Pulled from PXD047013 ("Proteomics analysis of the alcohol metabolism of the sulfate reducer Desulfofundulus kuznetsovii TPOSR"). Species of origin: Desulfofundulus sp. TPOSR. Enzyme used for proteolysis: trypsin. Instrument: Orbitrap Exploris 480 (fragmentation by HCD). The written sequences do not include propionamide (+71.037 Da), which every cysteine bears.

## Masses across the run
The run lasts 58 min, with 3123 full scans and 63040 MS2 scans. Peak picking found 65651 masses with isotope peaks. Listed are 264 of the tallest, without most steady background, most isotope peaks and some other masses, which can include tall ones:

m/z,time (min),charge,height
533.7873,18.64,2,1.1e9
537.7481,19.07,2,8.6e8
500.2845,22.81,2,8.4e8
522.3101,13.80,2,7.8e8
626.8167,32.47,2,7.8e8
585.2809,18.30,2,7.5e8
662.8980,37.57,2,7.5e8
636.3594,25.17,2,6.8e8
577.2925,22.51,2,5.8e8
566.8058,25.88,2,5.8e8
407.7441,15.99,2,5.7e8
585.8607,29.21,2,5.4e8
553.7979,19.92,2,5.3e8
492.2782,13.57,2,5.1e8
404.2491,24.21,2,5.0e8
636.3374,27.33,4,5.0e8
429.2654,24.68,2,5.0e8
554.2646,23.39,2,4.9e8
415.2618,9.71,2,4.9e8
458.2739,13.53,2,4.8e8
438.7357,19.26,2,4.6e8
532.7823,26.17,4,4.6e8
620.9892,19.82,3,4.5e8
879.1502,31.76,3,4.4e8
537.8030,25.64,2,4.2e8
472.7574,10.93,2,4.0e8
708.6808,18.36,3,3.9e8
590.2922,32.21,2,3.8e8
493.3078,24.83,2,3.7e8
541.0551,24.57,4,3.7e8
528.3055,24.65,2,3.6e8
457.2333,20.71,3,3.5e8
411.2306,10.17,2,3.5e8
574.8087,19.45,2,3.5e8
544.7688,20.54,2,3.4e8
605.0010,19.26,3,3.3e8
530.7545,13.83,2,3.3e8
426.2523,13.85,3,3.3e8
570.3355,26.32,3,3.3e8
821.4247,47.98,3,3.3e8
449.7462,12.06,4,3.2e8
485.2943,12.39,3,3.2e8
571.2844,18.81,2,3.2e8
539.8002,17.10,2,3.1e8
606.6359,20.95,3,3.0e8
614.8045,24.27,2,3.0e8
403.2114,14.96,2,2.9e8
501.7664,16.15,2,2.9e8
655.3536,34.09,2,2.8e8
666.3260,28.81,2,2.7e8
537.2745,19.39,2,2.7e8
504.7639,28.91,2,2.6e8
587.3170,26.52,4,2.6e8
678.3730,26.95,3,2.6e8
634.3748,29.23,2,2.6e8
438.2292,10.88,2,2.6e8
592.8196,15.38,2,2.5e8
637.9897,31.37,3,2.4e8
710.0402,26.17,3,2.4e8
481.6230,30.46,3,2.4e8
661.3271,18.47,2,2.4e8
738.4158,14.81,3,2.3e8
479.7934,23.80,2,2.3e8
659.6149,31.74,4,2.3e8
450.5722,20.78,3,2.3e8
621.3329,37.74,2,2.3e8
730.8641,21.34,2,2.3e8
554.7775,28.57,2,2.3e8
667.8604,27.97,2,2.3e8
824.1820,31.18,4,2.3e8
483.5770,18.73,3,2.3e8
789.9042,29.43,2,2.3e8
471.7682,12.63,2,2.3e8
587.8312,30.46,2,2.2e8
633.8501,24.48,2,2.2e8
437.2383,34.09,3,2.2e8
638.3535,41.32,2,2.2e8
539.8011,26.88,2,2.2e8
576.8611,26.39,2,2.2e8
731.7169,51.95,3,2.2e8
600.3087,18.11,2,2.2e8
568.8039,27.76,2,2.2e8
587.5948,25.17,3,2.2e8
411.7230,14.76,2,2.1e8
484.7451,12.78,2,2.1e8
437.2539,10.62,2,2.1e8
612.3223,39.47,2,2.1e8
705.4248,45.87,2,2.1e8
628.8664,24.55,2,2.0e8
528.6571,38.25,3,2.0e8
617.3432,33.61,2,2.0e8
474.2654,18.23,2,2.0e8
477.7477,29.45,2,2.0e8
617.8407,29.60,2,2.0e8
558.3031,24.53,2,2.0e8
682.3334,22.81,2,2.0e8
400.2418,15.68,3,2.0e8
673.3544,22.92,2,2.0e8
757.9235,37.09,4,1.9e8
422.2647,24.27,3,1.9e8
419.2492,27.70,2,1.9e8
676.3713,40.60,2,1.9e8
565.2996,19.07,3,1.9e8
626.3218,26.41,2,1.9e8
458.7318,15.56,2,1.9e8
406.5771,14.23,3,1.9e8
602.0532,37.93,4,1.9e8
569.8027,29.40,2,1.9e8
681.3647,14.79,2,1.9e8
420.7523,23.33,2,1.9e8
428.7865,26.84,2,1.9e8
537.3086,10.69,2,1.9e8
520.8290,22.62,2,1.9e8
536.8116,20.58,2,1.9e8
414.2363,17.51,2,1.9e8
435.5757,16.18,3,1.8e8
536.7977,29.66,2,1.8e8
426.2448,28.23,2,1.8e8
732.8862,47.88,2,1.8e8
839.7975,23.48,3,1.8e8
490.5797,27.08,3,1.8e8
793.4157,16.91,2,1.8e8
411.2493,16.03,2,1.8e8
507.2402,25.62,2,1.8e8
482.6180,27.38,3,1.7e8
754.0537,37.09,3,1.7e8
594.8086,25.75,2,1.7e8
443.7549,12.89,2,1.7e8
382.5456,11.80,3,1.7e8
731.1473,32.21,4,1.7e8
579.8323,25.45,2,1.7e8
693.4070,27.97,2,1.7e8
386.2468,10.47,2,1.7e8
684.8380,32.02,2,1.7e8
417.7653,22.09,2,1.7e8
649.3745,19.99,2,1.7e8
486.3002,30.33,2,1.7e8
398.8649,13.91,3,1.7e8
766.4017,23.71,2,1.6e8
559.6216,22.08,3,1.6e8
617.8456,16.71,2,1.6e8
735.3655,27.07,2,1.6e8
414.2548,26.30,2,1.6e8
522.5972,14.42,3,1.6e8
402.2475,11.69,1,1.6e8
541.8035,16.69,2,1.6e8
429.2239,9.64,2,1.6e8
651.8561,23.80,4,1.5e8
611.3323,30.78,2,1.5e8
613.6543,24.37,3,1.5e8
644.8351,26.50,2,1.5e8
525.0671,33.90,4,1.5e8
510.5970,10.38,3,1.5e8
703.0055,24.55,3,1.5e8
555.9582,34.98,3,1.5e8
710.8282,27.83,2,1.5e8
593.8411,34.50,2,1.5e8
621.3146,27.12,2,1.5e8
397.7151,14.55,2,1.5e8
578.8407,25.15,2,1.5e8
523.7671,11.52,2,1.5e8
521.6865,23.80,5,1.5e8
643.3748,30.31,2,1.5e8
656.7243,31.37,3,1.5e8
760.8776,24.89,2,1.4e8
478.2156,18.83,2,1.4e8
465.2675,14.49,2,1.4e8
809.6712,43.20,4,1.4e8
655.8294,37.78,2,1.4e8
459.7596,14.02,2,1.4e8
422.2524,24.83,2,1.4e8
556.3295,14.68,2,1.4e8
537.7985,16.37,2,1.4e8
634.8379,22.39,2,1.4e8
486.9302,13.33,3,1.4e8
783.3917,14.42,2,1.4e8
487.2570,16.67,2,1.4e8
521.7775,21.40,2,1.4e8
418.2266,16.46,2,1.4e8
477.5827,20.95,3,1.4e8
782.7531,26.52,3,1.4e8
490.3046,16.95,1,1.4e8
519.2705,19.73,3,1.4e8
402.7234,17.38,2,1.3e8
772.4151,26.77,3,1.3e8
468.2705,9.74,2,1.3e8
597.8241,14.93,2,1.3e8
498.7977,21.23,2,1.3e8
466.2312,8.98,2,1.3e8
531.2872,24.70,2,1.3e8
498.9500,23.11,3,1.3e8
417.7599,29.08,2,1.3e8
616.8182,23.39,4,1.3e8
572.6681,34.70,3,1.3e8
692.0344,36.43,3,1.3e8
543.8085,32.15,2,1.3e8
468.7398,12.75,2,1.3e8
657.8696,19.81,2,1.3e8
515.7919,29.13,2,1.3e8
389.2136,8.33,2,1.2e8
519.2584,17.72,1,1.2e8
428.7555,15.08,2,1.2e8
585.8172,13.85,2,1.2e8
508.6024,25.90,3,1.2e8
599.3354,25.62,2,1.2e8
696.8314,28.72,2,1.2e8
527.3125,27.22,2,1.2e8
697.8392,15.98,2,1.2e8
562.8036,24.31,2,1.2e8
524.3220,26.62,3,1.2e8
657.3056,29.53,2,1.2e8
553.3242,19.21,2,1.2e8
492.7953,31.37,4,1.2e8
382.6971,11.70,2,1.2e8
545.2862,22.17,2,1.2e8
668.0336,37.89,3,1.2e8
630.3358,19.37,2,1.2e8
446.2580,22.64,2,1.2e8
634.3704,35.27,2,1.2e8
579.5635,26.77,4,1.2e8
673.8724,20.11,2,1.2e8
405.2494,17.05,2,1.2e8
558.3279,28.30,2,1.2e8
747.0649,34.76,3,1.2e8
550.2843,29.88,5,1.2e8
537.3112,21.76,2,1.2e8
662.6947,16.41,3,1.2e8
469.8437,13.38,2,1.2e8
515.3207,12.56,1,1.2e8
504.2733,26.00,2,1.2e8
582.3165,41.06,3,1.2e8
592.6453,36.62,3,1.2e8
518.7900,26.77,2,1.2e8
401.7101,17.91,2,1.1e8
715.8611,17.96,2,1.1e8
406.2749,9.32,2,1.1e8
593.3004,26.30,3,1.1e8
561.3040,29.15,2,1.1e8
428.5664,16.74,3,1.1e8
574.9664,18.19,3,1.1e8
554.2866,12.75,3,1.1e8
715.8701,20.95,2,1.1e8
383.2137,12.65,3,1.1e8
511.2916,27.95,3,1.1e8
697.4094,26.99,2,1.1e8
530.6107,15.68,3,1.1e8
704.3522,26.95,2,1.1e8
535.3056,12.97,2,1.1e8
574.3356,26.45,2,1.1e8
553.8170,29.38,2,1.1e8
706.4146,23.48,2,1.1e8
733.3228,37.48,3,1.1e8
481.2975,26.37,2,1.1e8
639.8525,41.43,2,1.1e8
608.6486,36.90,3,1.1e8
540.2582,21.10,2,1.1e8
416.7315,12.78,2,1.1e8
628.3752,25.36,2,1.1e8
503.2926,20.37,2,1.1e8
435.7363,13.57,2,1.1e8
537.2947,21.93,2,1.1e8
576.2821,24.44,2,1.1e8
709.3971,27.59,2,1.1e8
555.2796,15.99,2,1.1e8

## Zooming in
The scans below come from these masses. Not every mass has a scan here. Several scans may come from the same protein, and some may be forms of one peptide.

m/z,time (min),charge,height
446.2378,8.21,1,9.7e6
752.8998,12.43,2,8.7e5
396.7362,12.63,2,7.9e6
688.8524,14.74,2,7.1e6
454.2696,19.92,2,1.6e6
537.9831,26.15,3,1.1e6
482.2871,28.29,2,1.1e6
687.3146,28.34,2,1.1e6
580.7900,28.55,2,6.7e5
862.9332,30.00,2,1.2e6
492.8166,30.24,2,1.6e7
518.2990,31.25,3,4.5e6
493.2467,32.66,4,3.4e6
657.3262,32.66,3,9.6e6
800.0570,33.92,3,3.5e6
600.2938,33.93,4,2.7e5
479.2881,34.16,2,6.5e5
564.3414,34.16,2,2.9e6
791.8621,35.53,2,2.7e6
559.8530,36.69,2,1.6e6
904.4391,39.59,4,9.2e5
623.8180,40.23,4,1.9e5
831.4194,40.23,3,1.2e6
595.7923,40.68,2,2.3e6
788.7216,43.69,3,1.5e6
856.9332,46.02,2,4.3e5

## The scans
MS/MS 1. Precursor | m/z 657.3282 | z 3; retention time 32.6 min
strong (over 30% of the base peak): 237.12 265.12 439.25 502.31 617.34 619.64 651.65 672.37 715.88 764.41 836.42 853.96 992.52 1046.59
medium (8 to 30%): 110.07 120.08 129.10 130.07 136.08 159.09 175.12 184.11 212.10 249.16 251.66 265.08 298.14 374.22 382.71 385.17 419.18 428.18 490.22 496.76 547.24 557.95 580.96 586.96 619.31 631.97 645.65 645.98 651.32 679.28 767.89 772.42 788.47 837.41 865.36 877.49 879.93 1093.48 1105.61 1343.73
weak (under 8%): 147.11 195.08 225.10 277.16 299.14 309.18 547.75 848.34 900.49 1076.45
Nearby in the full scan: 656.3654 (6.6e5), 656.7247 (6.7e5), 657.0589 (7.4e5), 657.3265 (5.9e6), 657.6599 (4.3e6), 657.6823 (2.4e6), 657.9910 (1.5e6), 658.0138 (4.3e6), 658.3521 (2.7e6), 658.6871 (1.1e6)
Best hit: NPSHNEWLDLFDKQAR [0.99]
From: DUF262 domain-containing protein (SAMN02745219_00395, A0A1M6BD35, Desulfofundulus thermosubterraneus)
Identified fragments: y(6) at 764.41, y(5) at 617.34, y(8) at 992.52, y(13)(2+) at 836.42, parent-NH3(3+) at 651.65, y(7)(2+) at 439.25, y(15)(3+)+i at 619.64, y(4) at 502.31, y(15)(3+) at 619.31, y(12)(2+) at 767.89, b(9) at 1093.48, y(7) at 877.49, y(6)(2+) at 382.71, y(13)(3+) at 557.95, y(14)(2+) at 879.93, imm(F) at 120.08, imm(W) at 159.09, b(6) at 679.28, b(7) at 865.36, y(14)(3+) at 586.96, b(2) at 212.10, y(9) at 1105.61, parent-H2O(3+) at 651.32, y(4)(2+) at 251.66, y(3) at 374.22, b(9)(2+) at 547.24, y(1) at 175.12, y(8)(2+) at 496.76, imm(H) at 110.07, a(2) at 184.11, b(9)-NH3 at 1076.45, b(7)-NH3 at 848.34, y(5)(2+) at 309.18, b(3) at 299.14, internal-SH at 225.10, b(2)-NH3 at 195.08

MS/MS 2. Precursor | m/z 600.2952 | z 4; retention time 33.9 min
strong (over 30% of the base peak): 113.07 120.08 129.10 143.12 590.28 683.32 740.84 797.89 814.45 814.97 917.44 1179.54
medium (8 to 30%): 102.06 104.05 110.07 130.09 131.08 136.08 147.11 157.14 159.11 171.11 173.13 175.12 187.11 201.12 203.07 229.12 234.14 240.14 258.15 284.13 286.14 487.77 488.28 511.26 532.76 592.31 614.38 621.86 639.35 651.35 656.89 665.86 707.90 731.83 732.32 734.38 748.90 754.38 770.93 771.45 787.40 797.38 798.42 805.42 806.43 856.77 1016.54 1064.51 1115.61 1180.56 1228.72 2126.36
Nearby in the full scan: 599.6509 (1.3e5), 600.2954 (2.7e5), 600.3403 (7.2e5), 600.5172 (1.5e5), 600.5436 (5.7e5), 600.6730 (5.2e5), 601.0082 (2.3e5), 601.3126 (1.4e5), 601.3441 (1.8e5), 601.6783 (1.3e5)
Best hit: EKEFLSAIDSVDFYDKNYSK [0.99]
From: DUF262 domain-containing protein (SAMN02745219_00395, A0A1M6BD35, Desulfofundulus thermosubterraneus)
Identified fragments: y(12)(2+) at 740.84, y(1)-H2O at 129.10, imm(F) at 120.08, y(9)(2+) at 590.28, y(11)(2+) at 683.32, y(9) at 1179.54, y(13)(2+)+i at 797.89, y(7) at 917.44, y(1) at 147.11, y(13)(2+) at 797.38, b(7) at 805.42, b(7)-H2O at 787.40, y(6) at 754.38, imm(Y) at 136.08, y(8) at 1064.51, a(1) at 102.06, internal-LS at 201.12, internal-DS at 203.07, b(2)-H2O at 240.14, internal-SV at 187.11, y(12)-NH3(2+) at 732.32, y(5) at 639.35, y(8)(2+) at 532.76, internal-ID at 229.12, b(6) at 734.38, internal-LS-CO at 173.13, y(1)-NH3 at 130.09, internal-SV-CO at 159.11, y(12)-H2O(2+) at 731.83, y(4) at 511.26, y(2) at 234.14, b(2) at 258.15

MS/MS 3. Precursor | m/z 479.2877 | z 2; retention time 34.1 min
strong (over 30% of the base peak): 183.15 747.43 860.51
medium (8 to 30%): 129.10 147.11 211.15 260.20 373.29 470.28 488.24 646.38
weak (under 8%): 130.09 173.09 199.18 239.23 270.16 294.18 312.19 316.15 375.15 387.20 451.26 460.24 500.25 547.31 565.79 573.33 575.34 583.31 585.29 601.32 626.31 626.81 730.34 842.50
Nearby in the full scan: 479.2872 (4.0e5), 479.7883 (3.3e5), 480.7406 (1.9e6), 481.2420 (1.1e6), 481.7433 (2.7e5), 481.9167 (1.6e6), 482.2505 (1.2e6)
Best hit: PLTASDLLK [0.99]
From: DUF262 domain-containing protein (SAMN02745219_00395, A0A1M6BD35, Desulfofundulus thermosubterraneus)
Identified fragments: y(7) at 747.43, a(2) at 183.15, y(8) at 860.51, b(2) at 211.15, y(6) at 646.38, y(1) at 147.11, parent-H2O(2+) at 470.28, y(1)-H2O at 129.10, y(3) at 373.29, y(2) at 260.20, b(3) at 312.19, y(5) at 575.34, y(1)-NH3 at 130.09, internal-TASD at 375.15, b(6) at 585.29, b(3)-H2O at 294.18, y(8)-H2O at 842.50, internal-TA at 173.09, internal-SDL at 316.15

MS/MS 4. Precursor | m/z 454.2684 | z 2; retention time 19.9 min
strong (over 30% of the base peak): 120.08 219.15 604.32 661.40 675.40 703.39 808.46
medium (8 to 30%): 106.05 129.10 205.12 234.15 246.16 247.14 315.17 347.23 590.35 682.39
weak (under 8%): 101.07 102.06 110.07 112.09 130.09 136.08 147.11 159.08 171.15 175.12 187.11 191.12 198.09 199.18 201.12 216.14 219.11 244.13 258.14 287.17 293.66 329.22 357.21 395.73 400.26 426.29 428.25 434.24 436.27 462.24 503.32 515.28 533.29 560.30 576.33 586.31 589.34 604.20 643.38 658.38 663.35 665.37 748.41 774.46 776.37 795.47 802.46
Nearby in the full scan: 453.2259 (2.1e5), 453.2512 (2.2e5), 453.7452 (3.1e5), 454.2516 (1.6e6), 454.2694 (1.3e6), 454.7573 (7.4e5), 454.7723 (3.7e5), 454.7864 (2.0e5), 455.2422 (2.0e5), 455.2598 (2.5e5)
Best hit: VFASGVISK [0.99]
From: DUF262 domain-containing protein (SAMN02745219_00395, A0A1M6BD35, Desulfofundulus thermosubterraneus)
Identified fragments: y(7) at 661.40, a(2) at 219.15, imm(F) at 120.08, y(8) at 808.46, y(6) at 590.35, b(2) at 247.14, internal-ASGV at 315.17, y(3) at 347.23, y(1)-H2O at 129.10, y(2) at 234.15, y(5) at 503.32, y(7)-H2O at 643.38, y(1) at 147.11, internal-FA-CO at 191.12, b(5) at 462.24, internal-AS at 159.08, y(1)-NH3 at 130.09, internal-SGV at 244.13, internal-FA at 219.11, internal-SGVI at 357.21, y(8)-H2O(2+) at 395.73, a(5) at 434.24, y(3)-H2O at 329.22, internal-IS at 201.12, y(2)-H2O at 216.14

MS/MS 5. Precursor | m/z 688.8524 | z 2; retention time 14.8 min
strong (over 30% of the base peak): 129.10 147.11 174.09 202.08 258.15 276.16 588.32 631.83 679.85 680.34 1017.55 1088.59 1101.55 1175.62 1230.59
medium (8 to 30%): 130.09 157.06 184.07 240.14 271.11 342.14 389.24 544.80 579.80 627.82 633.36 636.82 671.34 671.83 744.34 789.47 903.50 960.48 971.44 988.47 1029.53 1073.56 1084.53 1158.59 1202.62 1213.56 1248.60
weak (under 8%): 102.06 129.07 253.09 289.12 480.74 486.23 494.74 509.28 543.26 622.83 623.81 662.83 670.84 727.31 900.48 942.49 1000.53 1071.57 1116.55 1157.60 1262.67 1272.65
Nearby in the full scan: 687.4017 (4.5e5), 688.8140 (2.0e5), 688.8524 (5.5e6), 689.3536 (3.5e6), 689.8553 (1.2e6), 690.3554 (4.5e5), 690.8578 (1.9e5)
Best hit: NSSANNRPFLEK [0.99]
From: DUF262 domain-containing protein (SAMN02745219_00395, A0A1M6BD35, Desulfofundulus thermosubterraneus)
Identified fragments: parent-NH3(2+) at 680.34, y(10) at 1175.62, y(1) at 147.11, b(2) at 202.08, b(11) at 1230.59, b(10) at 1101.55, y(10)(2+) at 588.32, y(11)(2+) at 631.83, y(9) at 1088.59, y(8) at 1017.55, y(2)-H2O at 258.15, a(2) at 174.09, y(2) at 276.16, y(1)-H2O at 129.10, parent-H2O(2+) at 679.85, y(5) at 633.36, b(7) at 744.34, y(1)-NH3 at 130.09, a(10) at 1073.56, b(9) at 988.47, y(7) at 903.50, y(3) at 389.24, b(3)-H2O at 271.11, b(4)-H2O at 342.14, y(6) at 789.47, y(9)(2+) at 544.80, b(11)-NH3 at 1213.56, y(10)-NH3 at 1158.59, b(9)-NH3 at 971.44, y(10)-NH3(2+) at 579.80, b(2)-H2O at 184.07, b(10)-NH3 at 1084.53, y(8)-NH3 at 1000.53, y(11)-H2O(2+) at 622.83, y(8)(2+) at 509.28, b(7)-NH3 at 727.31, y(9)-NH3 at 1071.57, b(9)(2+) at 494.74, imm(E) at 102.06, b(3) at 289.12, b(9)-NH3(2+) at 486.23

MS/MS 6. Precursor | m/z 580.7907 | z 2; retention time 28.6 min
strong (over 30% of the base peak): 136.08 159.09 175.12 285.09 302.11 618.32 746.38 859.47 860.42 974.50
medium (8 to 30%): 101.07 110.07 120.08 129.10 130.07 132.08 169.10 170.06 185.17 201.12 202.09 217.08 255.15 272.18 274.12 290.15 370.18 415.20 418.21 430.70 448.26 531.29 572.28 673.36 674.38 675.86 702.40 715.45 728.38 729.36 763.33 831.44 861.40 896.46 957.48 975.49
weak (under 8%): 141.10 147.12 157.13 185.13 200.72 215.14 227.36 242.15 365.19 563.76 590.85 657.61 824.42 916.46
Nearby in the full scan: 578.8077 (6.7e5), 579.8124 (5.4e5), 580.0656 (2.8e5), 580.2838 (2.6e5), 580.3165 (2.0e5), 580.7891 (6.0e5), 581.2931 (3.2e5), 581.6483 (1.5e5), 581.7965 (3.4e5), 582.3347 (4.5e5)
Best hit: WDIQSIQDR [0.99]
From: DUF262 domain-containing protein (SAMN02745219_00395, A0A1M6BD35, Desulfofundulus thermosubterraneus)
Identified fragments: y(5) at 618.32, y(6) at 746.38, imm(W) at 159.09, y(8) at 974.50, b(2) at 302.11, y(7) at 859.47, y(1) at 175.12, y(3) at 418.21, y(6)-NH3 at 729.36, y(4) at 531.29, imm(Q) at 101.07, internal-SI at 201.12, y(8)-NH3 at 957.48, b(3) at 415.20, y(2) at 290.15, parent-NH3(2+) at 572.28, y(6)-H2O at 728.38, a(2) at 274.12, internal-IQ at 242.15

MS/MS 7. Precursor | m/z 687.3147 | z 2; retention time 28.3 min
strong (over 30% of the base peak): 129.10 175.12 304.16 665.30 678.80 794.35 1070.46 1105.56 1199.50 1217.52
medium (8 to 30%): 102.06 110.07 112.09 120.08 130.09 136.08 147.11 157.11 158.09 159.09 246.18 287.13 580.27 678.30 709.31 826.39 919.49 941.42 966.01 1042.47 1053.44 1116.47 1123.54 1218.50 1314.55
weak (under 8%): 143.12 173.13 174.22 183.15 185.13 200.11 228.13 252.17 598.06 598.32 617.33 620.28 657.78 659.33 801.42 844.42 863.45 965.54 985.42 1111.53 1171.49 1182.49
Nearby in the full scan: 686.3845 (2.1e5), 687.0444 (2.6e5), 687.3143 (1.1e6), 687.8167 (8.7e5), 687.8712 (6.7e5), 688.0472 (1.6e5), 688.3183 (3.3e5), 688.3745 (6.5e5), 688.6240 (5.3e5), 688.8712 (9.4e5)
Best hit: RTMFEEFEER [0.99]
From: DUF262 domain-containing protein (SAMN02745219_00395, A0A1M6BD35, Desulfofundulus thermosubterraneus)
Identified fragments: parent-NH3(2+) at 678.80, y(1) at 175.12, y(2) at 304.16, b(8) at 1070.46, b(6) at 794.35, y(9) at 1217.52, b(5) at 665.30, b(9) at 1199.50, parent-H2O(2+) at 678.30, b(7) at 941.42, imm(F) at 120.08, y(4) at 580.27, y(5) at 709.31, imm(E) at 102.06, imm(R-NH3) at 112.09, y(1)-H2O at 157.11, y(8) at 1116.47, a(8) at 1042.47, b(8)-NH3 at 1053.44, y(1)-NH3 at 158.09, y(2)-NH3 at 287.13, y(7) at 985.42

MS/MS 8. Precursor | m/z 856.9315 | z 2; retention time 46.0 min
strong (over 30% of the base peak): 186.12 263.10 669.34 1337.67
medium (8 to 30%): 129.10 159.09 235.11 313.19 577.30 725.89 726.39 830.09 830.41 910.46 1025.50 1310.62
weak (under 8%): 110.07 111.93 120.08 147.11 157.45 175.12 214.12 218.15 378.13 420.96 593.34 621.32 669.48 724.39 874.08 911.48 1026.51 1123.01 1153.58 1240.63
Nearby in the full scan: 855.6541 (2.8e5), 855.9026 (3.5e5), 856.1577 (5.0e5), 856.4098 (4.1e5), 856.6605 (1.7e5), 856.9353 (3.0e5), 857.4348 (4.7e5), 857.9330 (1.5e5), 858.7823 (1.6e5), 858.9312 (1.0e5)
Best hit: DFIPSKDWMSAFLR [0.99]
From: DUF262 domain-containing protein (SAMN02745219_00395, A0A1M6BD35, Desulfofundulus thermosubterraneus)
Identified fragments: y(11)(2+) at 669.34, y(11) at 1337.67, b(2) at 263.10, y(7) at 910.46, y(8) at 1025.50, a(2) at 235.11, y(9)(2+) at 577.30, y(12)(2+)+i at 726.39, y(12)(2+) at 725.89, imm(W) at 159.09, internal-PSK at 313.19, y(10) at 1240.63, y(6) at 724.39, y(1) at 175.12, y(5) at 593.34, y(9) at 1153.58, imm(F) at 120.08

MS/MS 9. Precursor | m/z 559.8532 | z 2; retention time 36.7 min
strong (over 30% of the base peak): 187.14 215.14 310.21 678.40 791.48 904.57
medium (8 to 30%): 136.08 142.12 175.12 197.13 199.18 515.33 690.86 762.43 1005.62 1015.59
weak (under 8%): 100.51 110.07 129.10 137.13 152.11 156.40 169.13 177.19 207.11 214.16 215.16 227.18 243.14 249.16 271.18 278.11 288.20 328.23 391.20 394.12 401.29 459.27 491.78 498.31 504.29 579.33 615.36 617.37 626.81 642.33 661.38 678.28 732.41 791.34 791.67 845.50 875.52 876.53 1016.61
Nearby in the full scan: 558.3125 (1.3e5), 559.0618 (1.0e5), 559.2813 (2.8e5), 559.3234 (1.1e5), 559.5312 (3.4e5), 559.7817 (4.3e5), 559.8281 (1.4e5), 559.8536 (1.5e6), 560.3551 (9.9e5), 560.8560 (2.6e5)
Best hit: LTIIYNIIR [0.99]
From: DUF262 domain-containing protein (SAMN02745219_00395, A0A1M6BD35, Desulfofundulus thermosubterraneus)
Identified fragments: y(5) at 678.40, y(6) at 791.48, y(7) at 904.57, a(2) at 187.14, b(2) at 215.14, b(3)-H2O at 310.21, y(8) at 1005.62, y(4) at 515.33, imm(Y) at 136.08, b(2)-H2O at 197.13, internal-II-CO at 199.18, y(1) at 175.12, internal-II at 227.18, b(3) at 328.23, internal-IYN at 391.20, internal-IIYN at 504.29, y(3) at 401.29, y(2)-NH3 at 271.18, y(2) at 288.20, y(4)-NH3 at 498.31, internal-YN at 278.11, y(5)-NH3 at 661.38

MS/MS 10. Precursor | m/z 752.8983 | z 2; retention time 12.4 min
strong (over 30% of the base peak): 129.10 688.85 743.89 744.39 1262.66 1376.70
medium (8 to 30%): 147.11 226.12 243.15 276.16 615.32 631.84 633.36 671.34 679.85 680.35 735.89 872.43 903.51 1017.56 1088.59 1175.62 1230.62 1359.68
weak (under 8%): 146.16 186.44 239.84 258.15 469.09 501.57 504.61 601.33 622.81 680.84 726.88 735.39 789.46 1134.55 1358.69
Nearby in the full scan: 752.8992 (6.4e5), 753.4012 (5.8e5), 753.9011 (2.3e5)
Against scan 5, the neutral mass is about 128.09 Da heavier. Shared peaks include scan 5's y(2), y(5), y(6), y(7), y(8), y(9), y(10) and y(11)(2+). Moved by the same mass: scan 5's b(7) to 872.43 (b(8) here), b(11) to 1358.69 (b(12) here).
Best hit: KNSSANNRPFLEK [0.99]
From: DUF262 domain-containing protein (SAMN02745219_00395, A0A1M6BD35, Desulfofundulus thermosubterraneus)
Identified fragments: parent-NH3(2+) at 744.39, y(12)(2+) at 688.85, y(11) at 1262.66, y(1)-H2O at 129.10, parent-H2O(2+) at 743.89, y(12) at 1376.70, y(12)-NH3(2+) at 680.35, b(12)(2+) at 679.85, y(10) at 1175.62, y(9) at 1088.59, y(5) at 633.36, y(8) at 1017.56, b(12)-NH3(2+) at 671.34, y(12)-NH3 at 1359.68, y(2) at 276.16, b(8) at 872.43, b(11)(2+) at 615.32, b(2)-NH3 at 226.12, y(11)(2+) at 631.84, y(1) at 147.11, b(2) at 243.15, y(7) at 903.51, b(12) at 1358.69, y(2)-H2O at 258.15, y(6) at 789.46

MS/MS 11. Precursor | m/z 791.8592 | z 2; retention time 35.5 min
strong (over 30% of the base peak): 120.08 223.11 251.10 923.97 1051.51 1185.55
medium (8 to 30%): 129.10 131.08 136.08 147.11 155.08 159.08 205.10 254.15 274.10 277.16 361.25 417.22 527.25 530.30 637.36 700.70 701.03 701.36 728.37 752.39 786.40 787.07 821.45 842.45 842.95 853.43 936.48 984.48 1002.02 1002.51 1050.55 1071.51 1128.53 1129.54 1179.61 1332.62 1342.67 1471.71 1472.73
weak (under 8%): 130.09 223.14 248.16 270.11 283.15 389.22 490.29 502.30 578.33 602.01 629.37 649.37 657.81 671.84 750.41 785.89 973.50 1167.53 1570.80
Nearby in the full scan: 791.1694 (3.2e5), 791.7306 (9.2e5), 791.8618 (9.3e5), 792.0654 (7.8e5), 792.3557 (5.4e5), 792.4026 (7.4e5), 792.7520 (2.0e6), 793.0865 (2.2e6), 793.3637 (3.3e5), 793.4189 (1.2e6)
Best hit: SYFGGSMTDFELTK [0.99]
From: DUF262 domain-containing protein (SAMN02745219_00395, A0A1M6BD35, Desulfofundulus thermosubterraneus)
Identified fragments: a(2) at 223.11, y(11) at 1185.55, imm(F) at 120.08, b(2) at 251.10, imm(Y) at 136.08, y(10) at 1128.53, y(1)-H2O at 129.10, y(12) at 1332.62, y(7) at 853.43, y(8) at 984.48, y(9) at 1071.51, y(5) at 637.36, y(6) at 752.39, internal-FG at 205.10, y(9)-H2O(2+) at 527.25, y(1) at 147.11, y(3) at 361.25, y(2) at 248.16, y(4) at 490.29, y(1)-NH3 at 130.09, y(12)-H2O(2+) at 657.81

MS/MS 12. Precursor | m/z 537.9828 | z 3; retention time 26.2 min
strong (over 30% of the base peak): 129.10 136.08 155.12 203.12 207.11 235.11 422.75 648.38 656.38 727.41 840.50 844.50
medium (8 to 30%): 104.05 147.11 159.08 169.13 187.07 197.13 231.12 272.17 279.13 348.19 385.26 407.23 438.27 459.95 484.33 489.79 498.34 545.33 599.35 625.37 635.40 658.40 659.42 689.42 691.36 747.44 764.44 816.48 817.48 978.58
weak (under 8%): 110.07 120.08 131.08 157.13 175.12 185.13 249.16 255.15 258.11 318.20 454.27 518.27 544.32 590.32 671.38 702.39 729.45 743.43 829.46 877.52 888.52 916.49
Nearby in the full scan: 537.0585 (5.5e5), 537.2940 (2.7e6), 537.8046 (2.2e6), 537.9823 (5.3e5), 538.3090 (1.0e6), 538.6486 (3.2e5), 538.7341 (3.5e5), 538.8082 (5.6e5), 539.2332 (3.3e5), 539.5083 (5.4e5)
Best hit: AYKGTITIEHILPR [0.99]
From: DUF262 domain-containing protein (SAMN02745219_00395, A0A1M6BD35, Desulfofundulus thermosubterraneus)
Identified fragments: a(2) at 207.11, b(2) at 235.11, imm(Y) at 136.08, y(11)(2+) at 625.37, y(12)(2+) at 689.42, y(2) at 272.17, y(6) at 764.44, y(12)(3+) at 459.95, y(5) at 635.40, y(4) at 498.34, y(8) at 978.58, y(3) at 385.26, y(8)(2+) at 489.79, imm(H) at 110.07, y(1) at 175.12, y(2)-NH3 at 255.15, y(7) at 877.52, y(5)(2+) at 318.20
Apparently also in the isolation window: AYIAGDIVPR [z=2] - b(3) at 348.19, y(4) at 484.33, y(5) at 599.35, y(6) at 656.38, y(7) at 727.41, y(8) at 840.50

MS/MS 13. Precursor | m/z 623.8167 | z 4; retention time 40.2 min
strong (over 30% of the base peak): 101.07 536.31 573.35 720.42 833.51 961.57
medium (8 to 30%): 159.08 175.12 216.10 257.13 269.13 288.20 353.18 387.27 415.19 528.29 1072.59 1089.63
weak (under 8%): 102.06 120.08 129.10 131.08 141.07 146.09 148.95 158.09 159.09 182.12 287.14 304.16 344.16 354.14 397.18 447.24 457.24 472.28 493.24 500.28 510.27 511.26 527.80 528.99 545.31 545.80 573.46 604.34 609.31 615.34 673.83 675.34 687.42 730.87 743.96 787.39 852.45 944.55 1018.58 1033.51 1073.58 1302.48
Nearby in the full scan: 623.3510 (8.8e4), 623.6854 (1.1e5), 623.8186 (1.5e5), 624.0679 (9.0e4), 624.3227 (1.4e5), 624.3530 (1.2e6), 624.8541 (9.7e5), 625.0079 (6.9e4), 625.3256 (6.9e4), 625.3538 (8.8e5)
Best hit: KYAQIWENIEDELGKEELER [0.90]
From: DUF262 domain-containing protein (SAMN02745219_00395, A0A1M6BD35, Desulfofundulus thermosubterraneus)
Identified fragments: imm(Q) at 101.07, y(1) at 175.12, y(4)-H2O at 528.29, y(2) at 304.16, y(11)(2+) at 673.83, y(2)-NH3 at 287.14, imm(W) at 159.09, y(5) at 675.34, b(5) at 604.34, y(10)(2+) at 609.31, b(8) at 1033.51, y(13)(2+) at 787.39, y(1)-NH3 at 158.09, imm(E) at 102.06
Apparently also in the isolation window: ASQQLFWVLR [z=2] - b(2) at 159.08, y(2) at 288.20, y(3) at 387.27, b(4) at 415.19, y(4) at 573.35, y(5) at 720.42, y(6) at 833.51, y(7) at 961.57, b(9) at 1073.58

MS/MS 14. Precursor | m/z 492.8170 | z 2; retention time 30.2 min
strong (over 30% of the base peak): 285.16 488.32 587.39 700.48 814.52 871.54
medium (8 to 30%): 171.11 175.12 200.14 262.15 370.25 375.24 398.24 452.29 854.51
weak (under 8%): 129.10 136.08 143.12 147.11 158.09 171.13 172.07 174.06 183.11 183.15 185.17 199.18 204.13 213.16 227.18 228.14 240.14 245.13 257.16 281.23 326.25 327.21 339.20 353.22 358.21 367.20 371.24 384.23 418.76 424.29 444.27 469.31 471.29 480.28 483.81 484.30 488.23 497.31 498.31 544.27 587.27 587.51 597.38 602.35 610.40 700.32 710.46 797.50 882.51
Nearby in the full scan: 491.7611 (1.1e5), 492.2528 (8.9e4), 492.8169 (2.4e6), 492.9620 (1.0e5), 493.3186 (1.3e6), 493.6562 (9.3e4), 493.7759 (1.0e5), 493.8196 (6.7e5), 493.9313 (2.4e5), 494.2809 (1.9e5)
Best hit: IGNLVLLSR [0.99]
From: DUF262 domain-containing protein (SAMN02745219_00395, A0A1M6BD35, Desulfofundulus thermosubterraneus)
Identified fragments: y(5) at 587.39, y(4) at 488.32, y(8) at 871.54, b(3) at 285.16, y(6) at 700.48, y(7) at 814.52, y(3) at 375.24, b(2) at 171.11, a(4) at 370.25, y(8)-NH3 at 854.51, internal-NL-CO at 200.14, y(2) at 262.15, b(4) at 398.24, y(1) at 175.12, internal-GNLV at 384.23, a(2) at 143.12, internal-NL at 228.14, internal-GN at 172.07, b(5)-NH3 at 480.28, internal-LV at 213.16, internal-NLV at 327.21, a(3) at 257.16, y(2)-NH3 at 245.13, a(5) at 469.31, b(5) at 497.31, y(7)-NH3 at 797.50, parent-NH3(2+) at 484.30, y(3)-NH3 at 358.21, internal-LV-CO at 185.17, internal-LL-CO at 199.18, y(4)-NH3 at 471.29, internal-LVL at 326.25, y(1)-NH3 at 158.09, parent-H2O(2+) at 483.81, internal-LL at 227.18, b(6) at 610.40

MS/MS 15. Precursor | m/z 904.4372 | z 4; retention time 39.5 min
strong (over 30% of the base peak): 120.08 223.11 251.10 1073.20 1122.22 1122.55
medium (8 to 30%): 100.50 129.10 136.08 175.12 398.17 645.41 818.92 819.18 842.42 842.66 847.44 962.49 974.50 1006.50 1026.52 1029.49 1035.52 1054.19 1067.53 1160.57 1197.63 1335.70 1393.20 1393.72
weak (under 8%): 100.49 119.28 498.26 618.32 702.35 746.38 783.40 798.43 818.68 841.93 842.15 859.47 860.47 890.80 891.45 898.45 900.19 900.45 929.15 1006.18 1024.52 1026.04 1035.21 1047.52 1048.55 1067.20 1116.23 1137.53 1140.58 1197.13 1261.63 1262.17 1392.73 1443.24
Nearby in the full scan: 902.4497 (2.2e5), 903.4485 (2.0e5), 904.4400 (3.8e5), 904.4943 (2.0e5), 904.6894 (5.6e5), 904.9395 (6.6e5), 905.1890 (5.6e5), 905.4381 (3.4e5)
Relative to scan 6, this peptide measures about 2454.15 Da heavier. Shared peaks include that scan's y(1), y(5), y(6), y(7) and y(8).
Best hit: SYFGGSMTDFELTKEIDKYNKWDIQSIQDR [0.99]
From: DUF262 domain-containing protein (SAMN02745219_00395, A0A1M6BD35, Desulfofundulus thermosubterraneus)
Identified fragments: a(2) at 223.11, y(28)(3+)+i at 1122.55, imm(F) at 120.08, b(2) at 251.10, y(27)(3+) at 1073.20, y(28)(3+) at 1122.22, y(26)(3+) at 1054.19, y(9) at 1160.57, imm(Y) at 136.08, y(24)(3+)+i at 1006.50, y(23)(3+) at 962.49, y(13)(2+) at 847.44, y(19)(2+)+i at 1197.63, y(8) at 974.50, y(1) at 175.12, b(3) at 398.17, y(7)+i at 860.47, y(23)(2+) at 1443.24, y(7) at 859.47, y(18)(2+) at 1140.58, y(5) at 618.32, parent-NH3(4+) at 900.19, y(19)(2+) at 1197.13, y(6) at 746.38, y(12)(2+) at 783.40, parent-NH3(4+)+i at 900.45, y(24)(3+) at 1006.18, y(19)(3+) at 798.43

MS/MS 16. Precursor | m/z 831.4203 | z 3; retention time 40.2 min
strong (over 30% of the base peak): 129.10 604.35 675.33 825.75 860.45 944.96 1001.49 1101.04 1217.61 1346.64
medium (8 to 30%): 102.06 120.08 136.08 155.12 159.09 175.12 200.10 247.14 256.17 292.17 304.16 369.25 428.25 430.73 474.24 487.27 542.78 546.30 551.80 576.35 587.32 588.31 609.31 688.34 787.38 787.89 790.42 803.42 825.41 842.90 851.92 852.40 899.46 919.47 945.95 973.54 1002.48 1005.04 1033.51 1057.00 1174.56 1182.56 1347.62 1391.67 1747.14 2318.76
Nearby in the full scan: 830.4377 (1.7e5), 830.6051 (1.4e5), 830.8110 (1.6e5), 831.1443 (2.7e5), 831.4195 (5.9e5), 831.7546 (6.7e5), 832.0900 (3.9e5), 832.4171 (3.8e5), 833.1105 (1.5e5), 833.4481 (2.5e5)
Same neutral mass as scan 13, at another charge and at about the same time. Shared peaks include scan 13's b(5), b(8), y(1), y(2), y(5), y(10)(2+) and y(13)(2+).
Best hit: KYAQIWENIEDELGKEELER [0.99]
From: DUF262 domain-containing protein (SAMN02745219_00395, A0A1M6BD35, Desulfofundulus thermosubterraneus)
Identified fragments: y(7) at 860.45, y(18)(2+) at 1101.04, y(15)(2+) at 944.96, parent-NH3(3+) at 825.75, y(11) at 1346.64, y(10) at 1217.61, b(5) at 604.35, y(16)(2+) at 1001.49, y(5) at 675.33, y(19)(2+) at 1182.56, y(8)(2+) at 487.27, y(8) at 973.54, y(4) at 546.30, b(8) at 1033.51, y(1) at 175.12, y(6) at 803.42, y(14)(2+) at 851.92, parent-H2O(3+) at 825.41, b(7) at 919.47, y(13)(2+) at 787.38, y(9)-H2O(2+) at 542.78, b(5)-NH3 at 587.32, imm(Y) at 136.08, y(17)-NH3(2+) at 1057.00, y(10)(2+) at 609.31, b(2) at 292.17, y(14)-H2O(2+) at 842.90, y(7)(2+) at 430.73, imm(E) at 102.06, internal-AQ at 200.10, imm(W) at 159.09, b(4)-NH3 at 474.24, b(6) at 790.42, y(9)(2+) at 551.80, y(2) at 304.16

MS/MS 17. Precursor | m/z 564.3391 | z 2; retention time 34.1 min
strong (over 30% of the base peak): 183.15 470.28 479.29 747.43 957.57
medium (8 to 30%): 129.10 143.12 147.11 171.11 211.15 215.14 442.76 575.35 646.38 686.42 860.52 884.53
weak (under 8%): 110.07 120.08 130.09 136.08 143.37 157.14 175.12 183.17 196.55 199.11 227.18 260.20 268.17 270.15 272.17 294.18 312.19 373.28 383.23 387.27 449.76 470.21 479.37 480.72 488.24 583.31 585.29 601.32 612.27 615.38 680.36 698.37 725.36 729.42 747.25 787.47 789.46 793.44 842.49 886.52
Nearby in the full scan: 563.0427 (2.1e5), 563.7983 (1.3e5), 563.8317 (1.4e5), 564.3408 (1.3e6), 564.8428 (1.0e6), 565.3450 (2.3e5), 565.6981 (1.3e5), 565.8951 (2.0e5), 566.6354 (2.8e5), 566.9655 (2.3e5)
Compared with scan 3, the neutral mass is about 170.10 Da heavier. The two peak together, so the shorter may have broken off the longer in the ion source. Shared peaks include scan 3's y(1), y(2), y(3), y(5), y(6), y(7) and y(8).
Best hit: GLPLTASDLLK [0.99]
From: DUF262 domain-containing protein (SAMN02745219_00395, A0A1M6BD35, Desulfofundulus thermosubterraneus)
Identified fragments: y(7) at 747.43, y(9)(2+) at 479.29, internal-LP-CO at 183.15, y(9) at 957.57, y(9)-H2O(2+) at 470.28, y(8) at 860.52, a(2) at 143.12, internal-LP at 211.15, y(6) at 646.38, internal-LT at 215.14, y(5) at 575.35, y(1) at 147.11, y(1)-H2O at 129.10, b(2) at 171.11, internal-PLTASD at 585.29, internal-PLT at 312.19, b(3) at 268.17, y(3) at 373.28, y(1)-NH3 at 130.09, internal-PLTA at 383.23, y(2) at 260.20, y(8)-H2O at 842.49, internal-PLT-H2O at 294.18, internal-LL at 227.18, y(7)-H2O at 729.42

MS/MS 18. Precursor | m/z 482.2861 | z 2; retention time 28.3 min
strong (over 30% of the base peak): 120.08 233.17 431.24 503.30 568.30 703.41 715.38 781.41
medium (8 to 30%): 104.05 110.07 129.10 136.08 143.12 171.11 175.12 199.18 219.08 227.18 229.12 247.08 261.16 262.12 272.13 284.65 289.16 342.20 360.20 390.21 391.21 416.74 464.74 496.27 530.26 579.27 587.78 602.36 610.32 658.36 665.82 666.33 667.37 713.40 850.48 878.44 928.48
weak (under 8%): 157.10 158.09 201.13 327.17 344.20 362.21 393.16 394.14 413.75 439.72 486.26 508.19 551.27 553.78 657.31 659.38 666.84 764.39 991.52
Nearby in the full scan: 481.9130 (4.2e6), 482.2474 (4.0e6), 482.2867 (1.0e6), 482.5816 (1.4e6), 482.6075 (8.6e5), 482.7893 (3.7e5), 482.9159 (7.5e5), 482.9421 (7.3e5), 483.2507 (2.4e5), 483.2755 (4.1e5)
Best hit: LFTVLNTR [0.99]
From: DUF262 domain-containing protein (SAMN02745219_00395, A0A1M6BD35, Desulfofundulus thermosubterraneus)
Identified fragments: y(6) at 703.41, imm(F) at 120.08, a(2) at 233.17, y(4) at 503.30, y(5) at 602.36, y(1) at 175.12, y(7) at 850.48, y(7)-H2O(2+) at 416.74, b(2) at 261.16, y(3) at 390.21, b(3) at 362.21, y(1)-NH3 at 158.09, b(3)-H2O at 344.20

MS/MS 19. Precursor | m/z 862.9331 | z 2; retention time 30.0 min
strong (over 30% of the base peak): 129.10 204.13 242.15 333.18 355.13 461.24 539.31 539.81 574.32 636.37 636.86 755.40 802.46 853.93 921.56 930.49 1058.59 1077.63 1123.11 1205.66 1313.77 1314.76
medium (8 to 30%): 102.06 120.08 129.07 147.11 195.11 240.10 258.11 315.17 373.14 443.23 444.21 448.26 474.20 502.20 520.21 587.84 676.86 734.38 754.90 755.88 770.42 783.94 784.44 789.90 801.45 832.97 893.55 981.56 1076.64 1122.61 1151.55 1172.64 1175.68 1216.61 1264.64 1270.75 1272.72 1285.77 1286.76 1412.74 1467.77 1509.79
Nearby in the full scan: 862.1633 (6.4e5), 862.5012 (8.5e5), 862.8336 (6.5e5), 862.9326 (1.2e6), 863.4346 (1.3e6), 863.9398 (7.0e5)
Best hit: EQDFFKENILQEGK [0.99]
From: DUF262 domain-containing protein (SAMN02745219_00395, A0A1M6BD35, Desulfofundulus thermosubterraneus)
Identified fragments: parent-H2O(2+) at 853.93, internal-LQ at 242.15, y(2) at 204.13, b(3)-H2O at 355.13, y(8) at 930.49, y(1)-H2O at 129.10, y(9) at 1058.59, y(3) at 333.18, y(5) at 574.32, y(10) at 1205.66, y(4) at 461.24, y(7)-NH3 at 784.44, b(2)-H2O at 240.10, y(3)-H2O at 315.17, y(12)(2+) at 734.38, imm(F) at 120.08, y(4)-NH3 at 444.21, y(12) at 1467.77, b(2) at 258.11, y(1) at 147.11, y(7) at 801.45, b(9) at 1151.55, y(4)-H2O at 443.23, b(3) at 373.14, a(1) at 102.06, b(10) at 1264.64, y(11)(2+) at 676.86, b(4)-H2O at 502.20, y(13)-NH3(2+) at 789.90, b(4) at 520.21

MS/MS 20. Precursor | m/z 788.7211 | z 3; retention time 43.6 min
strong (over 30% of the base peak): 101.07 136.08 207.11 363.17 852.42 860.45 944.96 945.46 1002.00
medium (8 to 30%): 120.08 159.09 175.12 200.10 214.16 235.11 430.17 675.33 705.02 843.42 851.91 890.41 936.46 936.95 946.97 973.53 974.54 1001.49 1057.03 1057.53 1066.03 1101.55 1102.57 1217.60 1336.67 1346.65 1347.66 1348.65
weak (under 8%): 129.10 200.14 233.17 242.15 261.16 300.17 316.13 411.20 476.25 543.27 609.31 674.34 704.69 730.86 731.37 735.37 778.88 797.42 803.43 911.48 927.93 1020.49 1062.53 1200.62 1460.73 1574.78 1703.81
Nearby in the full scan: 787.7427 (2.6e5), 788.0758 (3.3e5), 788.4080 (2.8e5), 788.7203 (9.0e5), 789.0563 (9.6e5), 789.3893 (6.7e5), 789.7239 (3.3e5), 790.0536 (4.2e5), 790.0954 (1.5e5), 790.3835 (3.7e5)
Relative to scan 13, the neutral mass is about 128.10 Da lighter. Recurring here: scan 13's y(1), y(5) and y(10)(2+). Moved by the same mass: that scan's b(5) to 476.25 (b(4) here).
Best hit: YAQIWENIEDELGKEELER [0.99]
From: DUF262 domain-containing protein (SAMN02745219_00395, A0A1M6BD35, Desulfofundulus thermosubterraneus)
Identified fragments: b(3) at 363.17, imm(Y) at 136.08, imm(Q) at 101.07, y(14)(2+)+i at 852.42, y(15)(2+) at 944.96, a(2) at 207.11, y(7) at 860.45, b(2) at 235.11, y(11)+i at 1347.66, y(14)(2+) at 851.91, imm(W) at 159.09, y(11) at 1346.65, y(5) at 675.33, y(10) at 1217.60, y(9) at 1102.57, internal-WEN at 430.17, y(16)(2+) at 1001.49, y(8)+i at 974.54, y(8) at 973.53, y(7)-NH3 at 843.42, y(1) at 175.12, b(4) at 476.25, y(10)(2+) at 609.31, y(6) at 803.43, y(13)-NH3(2+) at 778.88

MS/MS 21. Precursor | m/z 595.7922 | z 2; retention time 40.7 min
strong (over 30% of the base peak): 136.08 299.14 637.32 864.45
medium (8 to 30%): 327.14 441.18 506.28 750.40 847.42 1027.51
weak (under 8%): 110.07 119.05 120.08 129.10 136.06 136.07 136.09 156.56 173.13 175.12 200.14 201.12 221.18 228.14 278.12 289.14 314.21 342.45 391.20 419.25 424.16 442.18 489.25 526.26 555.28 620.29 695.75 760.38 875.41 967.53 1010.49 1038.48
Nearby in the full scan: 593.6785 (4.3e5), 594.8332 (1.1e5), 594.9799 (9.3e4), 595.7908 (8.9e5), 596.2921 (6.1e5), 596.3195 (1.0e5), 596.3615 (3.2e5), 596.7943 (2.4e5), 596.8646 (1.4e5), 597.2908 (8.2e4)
Best hit: YYNLMSLMR [0.99]
From: DUF262 domain-containing protein (SAMN02745219_00395, A0A1M6BD35, Desulfofundulus thermosubterraneus)
Identified fragments: imm(Y) at 136.08, y(7) at 864.45, a(2) at 299.14, y(5) at 637.32, y(6) at 750.40, y(4) at 506.28, y(8) at 1027.51, b(2) at 327.14, b(3) at 441.18, y(7)-NH3 at 847.42, y(1) at 175.12, internal-NL-CO at 200.14, y(8)-NH3 at 1010.49, internal-YN at 278.12, internal-SL at 201.12, internal-SL-CO at 173.13, y(3) at 419.25, internal-NL at 228.14, y(2)-NH3 at 289.14, internal-YNL at 391.20, y(5)-NH3 at 620.29, y(4)-NH3 at 489.25

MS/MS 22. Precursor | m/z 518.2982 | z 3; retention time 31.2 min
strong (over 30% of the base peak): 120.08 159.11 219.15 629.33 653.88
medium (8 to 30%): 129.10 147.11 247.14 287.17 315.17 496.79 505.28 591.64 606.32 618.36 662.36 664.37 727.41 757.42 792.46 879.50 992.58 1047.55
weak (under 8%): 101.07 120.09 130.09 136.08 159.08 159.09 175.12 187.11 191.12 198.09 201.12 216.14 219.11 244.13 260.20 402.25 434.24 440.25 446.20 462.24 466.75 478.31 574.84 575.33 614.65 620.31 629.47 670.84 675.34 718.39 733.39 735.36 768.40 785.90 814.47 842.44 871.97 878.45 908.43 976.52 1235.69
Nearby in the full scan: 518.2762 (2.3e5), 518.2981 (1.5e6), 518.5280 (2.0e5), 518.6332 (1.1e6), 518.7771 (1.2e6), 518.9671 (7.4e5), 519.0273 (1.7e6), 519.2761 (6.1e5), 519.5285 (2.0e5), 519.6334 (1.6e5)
Against scan 4, the neutral mass is about 645.35 Da heavier. Recurring here: scan 4's b(2), b(5) and y(1). Moved by the same mass: that scan's y(2) to 879.50 (y(8) here), y(3) to 992.58 (y(9) here), y(6) to 1235.69 (y(12) here).
Best hit: VFASGVISKGEAFIK [0.99]
From: DUF262 domain-containing protein (SAMN02745219_00395, A0A1M6BD35, Desulfofundulus thermosubterraneus)
Identified fragments: imm(F) at 120.08, a(2) at 219.15, y(13)(2+) at 653.88, y(8) at 879.50, y(9) at 992.58, y(12)(2+) at 618.36, y(14)(2+) at 727.41, b(2) at 247.14, y(1)-H2O at 129.10, y(1) at 147.11, y(6) at 664.37, internal-KGE at 315.17, y(9)(2+) at 496.79, y(7) at 792.46, y(2) at 260.20, y(1)-NH3 at 130.09, internal-SGV at 244.13, internal-FA-CO at 191.12, internal-IS at 201.12, y(11)(2+) at 574.84, b(5) at 462.24, a(5) at 434.24, internal-SK at 216.14, y(8)(2+) at 440.25, y(12) at 1235.69, internal-FA at 219.11, y(4) at 478.31, internal-AS at 159.08

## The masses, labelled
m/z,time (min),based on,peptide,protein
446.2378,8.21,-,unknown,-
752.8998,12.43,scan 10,KNSSANNRPFLEK,DUF262 domain-containing protein (A0A1M6BD35)
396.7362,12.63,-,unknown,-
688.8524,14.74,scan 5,NSSANNRPFLEK,DUF262 domain-containing protein (A0A1M6BD35)
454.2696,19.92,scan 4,VFASGVISK,DUF262 domain-containing protein (A0A1M6BD35)
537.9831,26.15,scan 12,AYKGTITIEHILPR,DUF262 domain-containing protein (A0A1M6BD35)
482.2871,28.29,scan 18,LFTVLNTR,DUF262 domain-containing protein (A0A1M6BD35)
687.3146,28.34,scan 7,RTMFEEFEER,DUF262 domain-containing protein (A0A1M6BD35)
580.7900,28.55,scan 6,WDIQSIQDR,DUF262 domain-containing protein (A0A1M6BD35)
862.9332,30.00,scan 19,EQDFFKENILQEGK,DUF262 domain-containing protein (A0A1M6BD35)
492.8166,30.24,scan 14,IGNLVLLSR,DUF262 domain-containing protein (A0A1M6BD35)
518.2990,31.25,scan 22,VFASGVISKGEAFIK,DUF262 domain-containing protein (A0A1M6BD35)
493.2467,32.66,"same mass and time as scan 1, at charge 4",NPSHNEWLDLFDKQAR,DUF262 domain-containing protein (A0A1M6BD35)
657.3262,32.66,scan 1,NPSHNEWLDLFDKQAR,DUF262 domain-containing protein (A0A1M6BD35)
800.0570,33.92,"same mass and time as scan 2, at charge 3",EKEFLSAIDSVDFYDKNYSK,DUF262 domain-containing protein (A0A1M6BD35)
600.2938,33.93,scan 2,EKEFLSAIDSVDFYDKNYSK,DUF262 domain-containing protein (A0A1M6BD35)
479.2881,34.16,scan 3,PLTASDLLK,DUF262 domain-containing protein (A0A1M6BD35)
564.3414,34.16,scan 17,GLPLTASDLLK,DUF262 domain-containing protein (A0A1M6BD35)
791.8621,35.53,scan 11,SYFGGSMTDFELTK,DUF262 domain-containing protein (A0A1M6BD35)
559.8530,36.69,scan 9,LTIIYNIIR,DUF262 domain-containing protein (A0A1M6BD35)
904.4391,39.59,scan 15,SYFGGSMTDFELTKEIDKYNKWDIQSIQDR,DUF262 domain-containing protein (A0A1M6BD35)
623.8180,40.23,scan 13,KYAQIWENIEDELGKEELER,DUF262 domain-containing protein (A0A1M6BD35)
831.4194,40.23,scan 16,KYAQIWENIEDELGKEELER,DUF262 domain-containing protein (A0A1M6BD35)
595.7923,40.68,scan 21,YYNLMSLMR,DUF262 domain-containing protein (A0A1M6BD35)
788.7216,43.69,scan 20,YAQIWENIEDELGKEELER,DUF262 domain-containing protein (A0A1M6BD35)
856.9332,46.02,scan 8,DFIPSKDWMSAFLR,DUF262 domain-containing protein (A0A1M6BD35)

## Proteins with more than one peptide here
- Scans 1, 2, 3, 4, 5, 6, 7, 8, 9, 10, 11, 12, 13, 14, 15, 16, 17, 18, 19, 20, 21 and 22: 21 peptides of DUF262 domain-containing protein (SAMN02745219_00395, A0A1M6BD35, Desulfofundulus thermosubterraneus). These scans cover residues 135-148, 215-233, 247-266, 282-306, 334-356, 392-400, 423-442, 461-490, 497-505, 507-519 and 522-551 of its 564 residues.